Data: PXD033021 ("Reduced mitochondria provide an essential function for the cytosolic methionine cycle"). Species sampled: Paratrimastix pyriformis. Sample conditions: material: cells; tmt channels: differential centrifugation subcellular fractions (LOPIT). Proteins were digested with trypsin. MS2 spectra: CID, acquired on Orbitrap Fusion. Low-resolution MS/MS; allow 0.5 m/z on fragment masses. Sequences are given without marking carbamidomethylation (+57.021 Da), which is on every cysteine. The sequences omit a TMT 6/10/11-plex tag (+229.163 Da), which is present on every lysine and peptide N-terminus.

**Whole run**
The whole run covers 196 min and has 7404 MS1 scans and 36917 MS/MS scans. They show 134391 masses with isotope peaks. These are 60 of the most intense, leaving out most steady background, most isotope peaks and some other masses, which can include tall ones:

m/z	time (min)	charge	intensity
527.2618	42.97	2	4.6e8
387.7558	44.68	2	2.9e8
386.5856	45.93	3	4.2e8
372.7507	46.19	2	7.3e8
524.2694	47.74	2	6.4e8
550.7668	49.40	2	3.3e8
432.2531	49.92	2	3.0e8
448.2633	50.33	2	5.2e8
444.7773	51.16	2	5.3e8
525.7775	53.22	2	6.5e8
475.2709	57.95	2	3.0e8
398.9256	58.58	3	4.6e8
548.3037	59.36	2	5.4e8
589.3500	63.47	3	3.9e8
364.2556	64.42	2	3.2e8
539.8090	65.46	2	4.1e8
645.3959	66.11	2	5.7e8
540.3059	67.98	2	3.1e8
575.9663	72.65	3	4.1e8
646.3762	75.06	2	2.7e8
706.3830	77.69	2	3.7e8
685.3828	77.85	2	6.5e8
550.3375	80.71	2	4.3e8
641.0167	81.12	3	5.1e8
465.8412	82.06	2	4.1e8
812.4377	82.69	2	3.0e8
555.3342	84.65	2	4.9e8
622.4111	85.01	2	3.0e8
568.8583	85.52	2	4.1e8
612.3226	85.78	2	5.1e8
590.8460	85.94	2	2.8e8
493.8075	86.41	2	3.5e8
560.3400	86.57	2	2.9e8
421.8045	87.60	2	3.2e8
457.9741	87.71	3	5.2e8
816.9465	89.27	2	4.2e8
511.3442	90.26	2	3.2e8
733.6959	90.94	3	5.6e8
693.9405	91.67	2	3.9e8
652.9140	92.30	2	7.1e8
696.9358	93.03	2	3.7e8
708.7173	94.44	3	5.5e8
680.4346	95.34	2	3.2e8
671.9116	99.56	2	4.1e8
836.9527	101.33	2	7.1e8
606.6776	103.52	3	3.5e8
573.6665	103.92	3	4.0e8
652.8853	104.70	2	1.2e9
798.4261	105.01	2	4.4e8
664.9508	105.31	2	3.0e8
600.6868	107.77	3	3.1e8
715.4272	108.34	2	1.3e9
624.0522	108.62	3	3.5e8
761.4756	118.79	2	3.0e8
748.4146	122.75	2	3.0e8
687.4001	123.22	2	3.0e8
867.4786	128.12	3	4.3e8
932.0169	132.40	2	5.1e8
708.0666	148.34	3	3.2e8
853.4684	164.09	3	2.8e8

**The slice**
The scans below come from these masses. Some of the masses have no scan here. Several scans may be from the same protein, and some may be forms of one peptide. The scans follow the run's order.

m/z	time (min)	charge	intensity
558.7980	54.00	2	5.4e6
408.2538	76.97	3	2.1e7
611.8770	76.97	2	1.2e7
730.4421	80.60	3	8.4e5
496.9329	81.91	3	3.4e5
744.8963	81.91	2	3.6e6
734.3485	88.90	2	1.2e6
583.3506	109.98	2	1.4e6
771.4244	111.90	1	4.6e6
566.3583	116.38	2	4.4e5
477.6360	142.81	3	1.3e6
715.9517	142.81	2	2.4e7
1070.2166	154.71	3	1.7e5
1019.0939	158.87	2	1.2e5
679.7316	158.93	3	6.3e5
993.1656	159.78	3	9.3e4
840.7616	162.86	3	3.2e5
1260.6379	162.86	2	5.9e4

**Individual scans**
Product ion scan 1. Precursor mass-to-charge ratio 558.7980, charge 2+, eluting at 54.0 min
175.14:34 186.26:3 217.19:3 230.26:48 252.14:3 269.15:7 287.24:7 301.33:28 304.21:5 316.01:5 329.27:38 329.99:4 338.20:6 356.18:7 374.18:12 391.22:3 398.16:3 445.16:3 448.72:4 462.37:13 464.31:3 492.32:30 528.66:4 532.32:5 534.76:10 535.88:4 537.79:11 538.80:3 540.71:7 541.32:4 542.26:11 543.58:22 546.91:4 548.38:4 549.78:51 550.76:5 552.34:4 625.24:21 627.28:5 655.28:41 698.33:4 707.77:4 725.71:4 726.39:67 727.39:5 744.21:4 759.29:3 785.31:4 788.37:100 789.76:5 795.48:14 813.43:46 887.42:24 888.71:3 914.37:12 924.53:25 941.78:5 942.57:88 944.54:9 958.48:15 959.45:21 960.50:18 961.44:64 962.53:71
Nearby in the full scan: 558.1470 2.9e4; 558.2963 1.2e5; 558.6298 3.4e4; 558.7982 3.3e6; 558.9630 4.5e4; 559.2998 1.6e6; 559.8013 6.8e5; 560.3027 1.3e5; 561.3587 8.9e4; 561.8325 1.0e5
Top hit: VYYASER
Match confidence: confident, 99%
Marked peaks: 175.14 is y1, 304.21 is y2, 391.22 is y3, 462.37 is y4, 625.24 is y5, 788.37 is y6, 329.27 is b1, 492.32 is b2, 655.28 is b3, 726.39 is b4, 813.43 is b5, 942.57 is b6, 287.24 is y2-NH3, 374.18 is y3-NH3, 445.16 is y4-NH3, 795.48 is b5-H2O, 924.53 is b6-H2O, 301.33 is a1, 464.31 is a2, 627.28 is a3, 549.78 is prec-H2O 2+, 727.39 is b4 isotope

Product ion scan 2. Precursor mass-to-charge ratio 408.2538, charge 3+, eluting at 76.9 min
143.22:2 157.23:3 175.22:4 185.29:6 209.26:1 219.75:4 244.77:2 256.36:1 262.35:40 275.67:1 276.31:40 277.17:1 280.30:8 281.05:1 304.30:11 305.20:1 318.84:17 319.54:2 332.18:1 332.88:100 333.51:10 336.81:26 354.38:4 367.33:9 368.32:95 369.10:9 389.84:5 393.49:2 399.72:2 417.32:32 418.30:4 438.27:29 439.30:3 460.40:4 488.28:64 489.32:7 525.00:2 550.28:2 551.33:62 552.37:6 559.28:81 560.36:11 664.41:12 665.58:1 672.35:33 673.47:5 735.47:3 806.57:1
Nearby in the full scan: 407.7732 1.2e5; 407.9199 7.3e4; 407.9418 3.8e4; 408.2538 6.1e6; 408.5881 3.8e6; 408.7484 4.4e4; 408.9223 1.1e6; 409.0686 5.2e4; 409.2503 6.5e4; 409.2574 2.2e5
Top hit: HALLAALER
Match confidence: confident, 99%
Marked peaks: 175.22 is y1, 304.30 is y2, 417.32 is y3, 488.28 is y4, 244.77 is y4 2+, 559.28 is y5, 280.30 is y5 2+, 672.35 is y6, 336.81 is y6 2+, 393.49 is y7 2+, 367.33 is b1, 438.27 is b2, 219.75 is b2 2+, 551.33 is b3, 276.31 is b3 2+, 664.41 is b4, 332.88 is b4 2+, 735.47 is b5, 368.32 is b5 2+, 460.40 is b7 2+, 525.00 is b8 2+, 418.30 is y3 isotope, 439.30 is b2 isotope, 489.32 is y4 isotope, 552.37 is b3 isotope, 560.36 is y5 isotope, 665.58 is b4 isotope, 673.47 is y6 isotope

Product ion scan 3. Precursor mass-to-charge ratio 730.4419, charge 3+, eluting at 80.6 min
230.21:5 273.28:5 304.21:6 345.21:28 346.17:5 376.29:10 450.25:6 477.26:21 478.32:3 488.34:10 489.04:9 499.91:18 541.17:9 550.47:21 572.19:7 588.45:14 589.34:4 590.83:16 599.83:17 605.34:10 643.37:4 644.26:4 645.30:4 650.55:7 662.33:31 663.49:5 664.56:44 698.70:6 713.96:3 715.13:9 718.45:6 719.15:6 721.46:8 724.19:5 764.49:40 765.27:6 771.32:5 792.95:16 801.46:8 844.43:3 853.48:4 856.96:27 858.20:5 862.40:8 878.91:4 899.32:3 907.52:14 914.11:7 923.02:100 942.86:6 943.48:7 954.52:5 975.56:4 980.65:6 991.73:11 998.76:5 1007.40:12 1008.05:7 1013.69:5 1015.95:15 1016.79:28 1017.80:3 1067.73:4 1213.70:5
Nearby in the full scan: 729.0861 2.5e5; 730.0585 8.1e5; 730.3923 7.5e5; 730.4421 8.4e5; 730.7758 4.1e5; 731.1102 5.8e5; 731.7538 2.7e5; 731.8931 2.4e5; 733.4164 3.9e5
Top hit: KAGAIVTVEEAGQTK
Match confidence: confident, 99%
Marked peaks: 376.29 is y1, 477.26 is y2, 605.34 is y3, 662.33 is y4, 862.40 is y6, 450.25 is b5 2+, 998.76 is b6, 499.91 is b6 2+, 550.47 is b7 2+, 599.83 is b8 2+, 664.56 is b9 2+, 764.49 is b11 2+, 856.96 is b13 2+, 907.52 is b14 2+, 644.26 is y4-H2O, 844.43 is y6-H2O, 980.65 is b6-H2O, 590.83 is b8-H2O 2+, 792.95 is b12 2+ or y14-H2O 2+, 478.32 is y2 isotope, 663.49 is y4 isotope

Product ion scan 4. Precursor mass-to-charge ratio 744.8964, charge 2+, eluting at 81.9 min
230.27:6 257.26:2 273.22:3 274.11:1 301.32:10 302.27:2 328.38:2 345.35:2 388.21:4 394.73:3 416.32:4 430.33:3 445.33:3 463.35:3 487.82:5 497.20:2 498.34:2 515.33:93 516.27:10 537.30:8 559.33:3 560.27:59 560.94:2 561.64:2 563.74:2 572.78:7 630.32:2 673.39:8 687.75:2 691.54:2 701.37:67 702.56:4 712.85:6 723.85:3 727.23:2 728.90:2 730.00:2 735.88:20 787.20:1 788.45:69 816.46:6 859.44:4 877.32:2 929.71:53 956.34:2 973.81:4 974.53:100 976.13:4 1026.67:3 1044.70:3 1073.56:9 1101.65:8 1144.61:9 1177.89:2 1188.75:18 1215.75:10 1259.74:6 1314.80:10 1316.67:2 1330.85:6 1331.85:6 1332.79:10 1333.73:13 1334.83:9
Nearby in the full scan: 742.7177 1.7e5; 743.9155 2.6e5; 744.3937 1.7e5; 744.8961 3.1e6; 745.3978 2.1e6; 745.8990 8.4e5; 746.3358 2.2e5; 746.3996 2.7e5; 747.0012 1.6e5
Top hit: ASGDLDADVAAVR
Match confidence: confident, 99%
Marked peaks: 345.35 is y3, 416.32 is y4, 515.33 is y5, 630.32 is y6, 701.37 is y7, 816.46 is y8, 929.71 is y9, 1044.70 is y10, 1101.65 is y11, 1188.75 is y12, 301.32 is b1, 388.21 is b2, 445.33 is b3, 560.27 is b4, 673.39 is b5, 788.45 is b6, 859.44 is b7, 974.53 is b8, 1073.56 is b9, 1144.61 is b10, 1215.75 is b11, 1314.80 is b12, 328.38 is y3-NH3, 498.34 is y5-NH3, 1026.67 is y10-H2O, 273.22 is a1, 735.88 is prec-H2O 2+, 516.27 is y5 isotope, 702.56 is y7 isotope

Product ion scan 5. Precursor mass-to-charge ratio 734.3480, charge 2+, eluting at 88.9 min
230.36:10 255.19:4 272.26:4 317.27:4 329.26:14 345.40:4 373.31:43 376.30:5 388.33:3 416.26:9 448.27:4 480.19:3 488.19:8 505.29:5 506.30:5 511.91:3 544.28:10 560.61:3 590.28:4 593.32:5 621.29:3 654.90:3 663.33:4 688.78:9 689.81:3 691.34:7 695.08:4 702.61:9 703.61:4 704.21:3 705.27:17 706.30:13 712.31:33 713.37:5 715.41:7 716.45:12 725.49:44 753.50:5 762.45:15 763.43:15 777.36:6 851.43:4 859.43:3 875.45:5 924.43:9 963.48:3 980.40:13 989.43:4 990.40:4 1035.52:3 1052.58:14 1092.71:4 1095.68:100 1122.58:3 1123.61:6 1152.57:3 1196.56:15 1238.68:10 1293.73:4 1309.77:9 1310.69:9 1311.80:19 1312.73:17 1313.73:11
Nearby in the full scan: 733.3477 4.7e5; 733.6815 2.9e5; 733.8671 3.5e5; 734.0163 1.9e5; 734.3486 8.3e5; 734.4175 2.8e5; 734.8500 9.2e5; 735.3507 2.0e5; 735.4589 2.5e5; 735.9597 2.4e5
Top hit: WQFCEDTPR
Match confidence: confident, 99%
Marked peaks: 272.26 is y2, 373.31 is y3, 488.19 is y4, 777.36 is y6, 924.43 is y7, 1052.58 is y8, 416.26 is b1, 544.28 is b2, 691.34 is b3, 851.43 is b4, 980.40 is b5, 1095.68 is b6, 1196.56 is b7, 1293.73 is b8, 255.19 is y2-NH3, 1035.52 is y8-NH3, 963.48 is b5-NH3, 388.33 is a1, 663.33 is a3, 725.49 is prec-H2O 2+

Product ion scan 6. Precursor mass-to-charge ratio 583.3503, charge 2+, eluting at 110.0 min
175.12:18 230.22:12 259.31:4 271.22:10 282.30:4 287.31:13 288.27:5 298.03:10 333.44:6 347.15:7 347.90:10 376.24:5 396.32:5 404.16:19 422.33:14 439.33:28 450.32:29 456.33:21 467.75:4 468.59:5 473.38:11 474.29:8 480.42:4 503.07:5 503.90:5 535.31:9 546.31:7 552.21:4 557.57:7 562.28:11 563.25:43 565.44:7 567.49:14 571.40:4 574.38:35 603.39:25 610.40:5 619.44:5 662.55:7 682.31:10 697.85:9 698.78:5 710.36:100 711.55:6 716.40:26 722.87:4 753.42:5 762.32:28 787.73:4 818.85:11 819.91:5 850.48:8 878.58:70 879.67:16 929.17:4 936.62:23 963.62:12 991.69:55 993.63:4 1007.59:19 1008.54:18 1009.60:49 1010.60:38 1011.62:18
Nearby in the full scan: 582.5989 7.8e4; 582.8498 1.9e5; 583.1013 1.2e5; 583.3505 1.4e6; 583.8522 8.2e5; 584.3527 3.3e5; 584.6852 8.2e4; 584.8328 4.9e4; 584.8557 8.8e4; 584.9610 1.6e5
Top hit: GYIFPALR
Match confidence: confident, 99%
Marked peaks: 175.12 is y1, 456.33 is y4, 603.39 is y5, 716.40 is y6, 287.31 is b1, 450.32 is b2, 563.25 is b3, 710.36 is b4, 878.58 is b6, 991.69 is b7, 271.22 is y2-NH3, 439.33 is y4-NH3, 259.31 is a1, 422.33 is a2, 535.31 is a3, 963.62 is a7, 574.38 is prec-H2O 2+, 711.55 is b4 isotope

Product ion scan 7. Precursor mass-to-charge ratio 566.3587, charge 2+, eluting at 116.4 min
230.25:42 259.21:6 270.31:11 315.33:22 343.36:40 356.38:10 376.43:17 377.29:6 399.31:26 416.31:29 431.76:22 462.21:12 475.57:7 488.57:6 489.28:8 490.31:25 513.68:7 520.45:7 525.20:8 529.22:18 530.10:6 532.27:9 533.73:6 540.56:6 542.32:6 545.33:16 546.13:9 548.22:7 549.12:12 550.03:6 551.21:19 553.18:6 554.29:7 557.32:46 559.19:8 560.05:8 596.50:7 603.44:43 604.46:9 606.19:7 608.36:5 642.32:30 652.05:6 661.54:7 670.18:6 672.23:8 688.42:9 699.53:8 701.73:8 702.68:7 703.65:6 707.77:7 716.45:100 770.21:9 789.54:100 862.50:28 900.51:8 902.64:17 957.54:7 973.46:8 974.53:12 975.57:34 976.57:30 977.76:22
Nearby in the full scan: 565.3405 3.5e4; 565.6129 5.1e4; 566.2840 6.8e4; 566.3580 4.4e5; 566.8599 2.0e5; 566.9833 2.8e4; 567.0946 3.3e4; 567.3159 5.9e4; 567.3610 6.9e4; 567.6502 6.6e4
Top hit: IFLLPSGR
Match confidence: confident, 99%
Marked peaks: 416.31 is y4, 529.22 is y5, 642.32 is y6, 789.54 is y7, 343.36 is b1, 490.31 is b2, 603.44 is b3, 716.45 is b4, 900.51 is b6, 957.54 is b7, 315.33 is a1, 462.21 is a2, 557.32 is prec-H2O 2+, 530.10 is y5 isotope, 604.46 is b3 isotope

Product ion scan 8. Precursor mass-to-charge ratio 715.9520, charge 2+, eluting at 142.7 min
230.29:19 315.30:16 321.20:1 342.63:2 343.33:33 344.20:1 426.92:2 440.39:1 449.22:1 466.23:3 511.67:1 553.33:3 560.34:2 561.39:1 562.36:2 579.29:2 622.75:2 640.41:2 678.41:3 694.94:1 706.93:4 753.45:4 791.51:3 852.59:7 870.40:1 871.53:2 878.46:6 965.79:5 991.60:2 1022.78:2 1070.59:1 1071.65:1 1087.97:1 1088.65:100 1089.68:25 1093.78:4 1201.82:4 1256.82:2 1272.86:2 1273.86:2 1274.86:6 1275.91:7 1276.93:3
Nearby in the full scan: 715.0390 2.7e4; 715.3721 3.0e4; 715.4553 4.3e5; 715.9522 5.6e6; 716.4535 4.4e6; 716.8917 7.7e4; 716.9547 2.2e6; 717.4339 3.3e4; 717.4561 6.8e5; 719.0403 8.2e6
Top hit: LPISLVIGAYR
Match confidence: confident, 99%
Marked peaks: 466.23 is y4, 579.29 is y5, 678.41 is y6, 791.51 is y7, 878.46 is y8, 991.60 is y9, 1088.65 is y10, 343.33 is b1, 553.33 is b3, 640.41 is b4, 753.45 is b5, 852.59 is b6, 965.79 is b7, 1022.78 is b8, 1093.78 is b9, 1256.82 is b10, 1070.59 is y10-H2O, 315.30 is a1, 706.93 is prec-H2O 2+, 1089.68 is y10 isotope

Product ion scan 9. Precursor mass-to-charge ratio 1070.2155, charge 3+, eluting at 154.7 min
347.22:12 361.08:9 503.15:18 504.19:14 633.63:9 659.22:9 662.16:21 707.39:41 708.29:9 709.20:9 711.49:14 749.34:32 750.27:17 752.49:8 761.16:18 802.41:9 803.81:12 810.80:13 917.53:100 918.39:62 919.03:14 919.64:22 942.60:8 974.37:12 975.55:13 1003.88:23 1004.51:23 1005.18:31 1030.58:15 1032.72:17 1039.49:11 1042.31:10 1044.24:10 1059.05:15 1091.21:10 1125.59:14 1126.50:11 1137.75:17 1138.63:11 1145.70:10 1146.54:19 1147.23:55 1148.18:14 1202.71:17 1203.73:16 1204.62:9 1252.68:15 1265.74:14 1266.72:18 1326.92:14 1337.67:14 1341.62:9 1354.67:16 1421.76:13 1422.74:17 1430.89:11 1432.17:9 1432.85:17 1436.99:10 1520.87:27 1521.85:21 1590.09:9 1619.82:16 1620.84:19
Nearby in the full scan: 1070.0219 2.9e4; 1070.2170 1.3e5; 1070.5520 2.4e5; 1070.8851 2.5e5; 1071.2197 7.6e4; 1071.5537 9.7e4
Top hit: MTEGTPQYQGVVVCNLGDLPLGFGVTAR
Match confidence: confident, 99%
Marked peaks: 347.22 is y3, 707.39 is y7, 917.53 is y9, 1030.58 is y10, 1145.70 is y11, 1202.71 is y12, 361.08 is b1, 749.34 is b5, 974.37 is b7, 1265.74 is b9, 1421.76 is b11, 1520.87 is b12, 1619.82 is b13, 1003.88 is b16 2+, 1032.72 is b17 2+, 1146.54 is b19 2+, 1422.74 is b25-H2O 2+, 1137.75 is b19-H2O 2+ or b8, 708.29 is y7 isotope, 750.27 is b5 isotope, 918.39 is y9 isotope, 1521.85 is b12 isotope, 1620.84 is b13 isotope

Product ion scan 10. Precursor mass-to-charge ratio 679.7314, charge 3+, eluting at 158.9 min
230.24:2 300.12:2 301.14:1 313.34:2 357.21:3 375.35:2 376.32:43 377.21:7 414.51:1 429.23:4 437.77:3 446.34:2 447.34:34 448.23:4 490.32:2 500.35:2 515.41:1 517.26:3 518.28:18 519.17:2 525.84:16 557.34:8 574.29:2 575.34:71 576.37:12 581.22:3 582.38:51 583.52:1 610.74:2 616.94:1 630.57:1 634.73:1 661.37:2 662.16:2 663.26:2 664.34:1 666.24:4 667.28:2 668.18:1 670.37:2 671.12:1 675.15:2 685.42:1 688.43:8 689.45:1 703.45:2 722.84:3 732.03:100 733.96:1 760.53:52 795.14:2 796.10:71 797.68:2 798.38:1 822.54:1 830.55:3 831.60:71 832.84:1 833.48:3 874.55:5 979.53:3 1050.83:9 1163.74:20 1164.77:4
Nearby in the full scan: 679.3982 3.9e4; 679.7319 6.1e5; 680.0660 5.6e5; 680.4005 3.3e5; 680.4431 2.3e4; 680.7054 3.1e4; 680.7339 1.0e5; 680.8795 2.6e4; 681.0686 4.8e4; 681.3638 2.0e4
Top hit: ALTSTFEAIWLGAAK
Match confidence: confident, 99%
Marked peaks: 376.32 is y1, 447.34 is y2, 518.28 is y3, 575.34 is y4, 688.43 is y5, 874.55 is y6, 437.77 is y6 2+, 703.45 is b5, 979.53 is b7, 525.84 is b8 2+, 1163.74 is b9, 582.38 is b9 2+, 732.03 is b11 2+, 760.53 is b12 2+, 796.10 is b13 2+, 831.60 is b14 2+, 557.34 is y4-H2O, 722.84 is b11-H2O 2+, 377.21 is y1 isotope, 448.23 is y2 isotope, 519.17 is y3 isotope, 576.37 is y4 isotope, 689.45 is y5 isotope, 1164.77 is b9 isotope

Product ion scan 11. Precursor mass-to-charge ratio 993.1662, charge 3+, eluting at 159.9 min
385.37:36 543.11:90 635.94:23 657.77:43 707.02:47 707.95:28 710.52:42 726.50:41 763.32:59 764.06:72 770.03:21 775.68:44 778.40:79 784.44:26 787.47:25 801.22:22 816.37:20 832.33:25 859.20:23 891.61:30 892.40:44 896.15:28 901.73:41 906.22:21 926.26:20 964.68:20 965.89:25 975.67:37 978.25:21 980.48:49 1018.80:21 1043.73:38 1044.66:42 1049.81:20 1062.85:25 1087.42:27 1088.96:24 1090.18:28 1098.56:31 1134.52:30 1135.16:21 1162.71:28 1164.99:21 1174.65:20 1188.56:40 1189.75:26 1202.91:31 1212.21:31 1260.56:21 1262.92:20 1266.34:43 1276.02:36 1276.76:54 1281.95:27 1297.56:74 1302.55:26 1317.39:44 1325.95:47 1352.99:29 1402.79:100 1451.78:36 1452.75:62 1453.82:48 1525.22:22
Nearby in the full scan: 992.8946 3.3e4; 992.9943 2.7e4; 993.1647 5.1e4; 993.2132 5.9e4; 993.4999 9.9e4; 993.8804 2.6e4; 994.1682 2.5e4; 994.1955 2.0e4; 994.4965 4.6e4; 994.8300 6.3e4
Relative to scan 4, this peptide measures about 1488.70 Da heavier. The peaks in common include that scan's y8, y10 and y12.
Top hit: TLVPFFDSAYQGYASGDLDADVAAVR
Match confidence: possible, 60%
Other possibilities: something else - possible, 40%
Marked peaks: 816.37 is y8, 1044.66 is y10, 1188.56 is y12, 787.47 is b5, 1049.81 is b7, 1174.65 is b20 2+, 1281.95 is b22 2+, 1317.39 is b23 2+, 1352.99 is b24 2+, 1189.75 is y12 isotope

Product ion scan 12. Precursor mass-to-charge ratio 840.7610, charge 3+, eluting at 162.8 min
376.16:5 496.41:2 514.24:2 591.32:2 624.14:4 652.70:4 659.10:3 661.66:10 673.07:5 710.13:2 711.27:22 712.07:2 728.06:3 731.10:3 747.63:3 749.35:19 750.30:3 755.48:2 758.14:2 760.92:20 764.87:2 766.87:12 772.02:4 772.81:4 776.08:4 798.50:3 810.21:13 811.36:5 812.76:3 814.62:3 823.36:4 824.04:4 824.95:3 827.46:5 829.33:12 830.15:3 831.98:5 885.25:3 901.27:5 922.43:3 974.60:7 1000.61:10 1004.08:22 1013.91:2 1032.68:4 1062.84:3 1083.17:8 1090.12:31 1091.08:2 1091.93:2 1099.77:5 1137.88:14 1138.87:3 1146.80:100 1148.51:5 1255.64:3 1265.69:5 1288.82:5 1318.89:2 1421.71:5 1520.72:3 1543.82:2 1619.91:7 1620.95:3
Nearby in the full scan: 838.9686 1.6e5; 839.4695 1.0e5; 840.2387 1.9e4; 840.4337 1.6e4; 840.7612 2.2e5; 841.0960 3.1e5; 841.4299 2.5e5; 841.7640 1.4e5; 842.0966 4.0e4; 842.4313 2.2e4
Against scan 9, this peptide measures about 688.36 Da lighter. Recurring here: that scan's b7, b9, b11, b12, b13, b16 2+, b17 2+ and b19 2+. Shifted by that mass: that scan's y12 to 514.24 (y5 here).
Top hit: MTEGTPQYQGVVVCNLGDLPL
Match confidence: probable, 90%
Marked peaks: 514.24 is y5, 1000.61 is y9, 1099.77 is y10, 1255.64 is y12, 591.32 is b3, 749.35 is b5, 974.60 is b7, 1265.69 is b9, 661.66 is b10 2+, 1421.71 is b11, 711.27 is b11 2+, 1520.72 is b12, 760.92 is b12 2+, 1619.91 is b13, 810.21 is b13 2+, 1004.08 is b16 2+, 1032.68 is b17 2+, 1090.12 is b18 2+, 1146.80 is b19 2+, 496.41 is y5-H2O, 829.33 is y15-H2O 2+ or b6-NH3, 1137.88 is b19-H2O 2+ or b8, 750.30 is b5 isotope, 1620.95 is b13 isotope

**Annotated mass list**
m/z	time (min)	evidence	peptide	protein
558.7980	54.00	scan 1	VYYASER	60S ribosome subunit biogenesis protein NIP7 homolog (A0ABQ8UL82)
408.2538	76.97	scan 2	HALLAALER	Aspartate aminotransferase (A0ABQ8UXL7)
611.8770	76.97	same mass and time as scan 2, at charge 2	HALLAALER	Aspartate aminotransferase (A0ABQ8UXL7)
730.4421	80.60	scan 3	KAGAIVTVEEAGQTK	Uncharacterized protein (A0ABQ8UUH3)
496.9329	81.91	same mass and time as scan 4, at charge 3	ASGDLDADVAAVR	Aspartate aminotransferase (A0ABQ8UXL7)
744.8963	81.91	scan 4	ASGDLDADVAAVR	Aspartate aminotransferase (A0ABQ8UXL7)
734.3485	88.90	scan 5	WQFCEDTPR	Uncharacterized protein (A0ABQ8UUH3)
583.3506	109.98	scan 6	GYIFPALR	Uncharacterized protein (A0ABQ8UUH3)
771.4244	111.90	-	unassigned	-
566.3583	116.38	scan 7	IFLLPSGR	Aspartate aminotransferase (A0ABQ8UXL7)
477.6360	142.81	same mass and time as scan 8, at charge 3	LPISLVIGAYR	Aspartate aminotransferase (A0ABQ8UXL7)
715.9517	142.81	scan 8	LPISLVIGAYR	Aspartate aminotransferase (A0ABQ8UXL7)
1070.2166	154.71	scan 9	MTEGTPQYQGVVVCNLGDLPLGFGVTAR	60S ribosome subunit biogenesis protein NIP7 homolog (A0ABQ8UL82)
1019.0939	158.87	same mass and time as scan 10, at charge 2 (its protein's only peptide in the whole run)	ALTSTFEAIWLGAAK	BOS complex subunit TMEM147 (A0ABQ8UTJ4) (rests on one peptide)
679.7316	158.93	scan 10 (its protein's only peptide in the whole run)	ALTSTFEAIWLGAAK	BOS complex subunit TMEM147 (A0ABQ8UTJ4) (rests on one peptide)
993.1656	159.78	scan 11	TLVPFFDSAYQGYASGDLDADVAAVR (uncertain)	Aspartate aminotransferase (A0ABQ8UXL7), if the peptide is right
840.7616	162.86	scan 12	MTEGTPQYQGVVVCNLGDLPL	60S ribosome subunit biogenesis protein NIP7 homolog (A0ABQ8UL82)
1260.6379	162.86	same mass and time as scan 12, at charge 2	MTEGTPQYQGVVVCNLGDLPL	60S ribosome subunit biogenesis protein NIP7 homolog (A0ABQ8UL82)

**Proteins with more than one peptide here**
- Scans 1, 9 and 12: 3 peptides of 60S ribosome subunit biogenesis protein NIP7 homolog (PAPYR_4302, A0ABQ8UL82). These scans cover residues 44-50 and 121-148 of its 180 residues.
- Scans 2, 4, 7 and 8: 4 peptides of Aspartate aminotransferase (PAPYR_930, A0ABQ8UXL7). These scans cover residues 44-54, 230-242, 336-344 and 380-387 of its 416 residues. Scan 11 may belong here too.
- Scans 3, 5 and 6: 3 peptides of Uncharacterized protein (PAPYR_799, A0ABQ8UUH3). These scans cover residues 58-66, 618-632 and 693-700 of its 740 residues.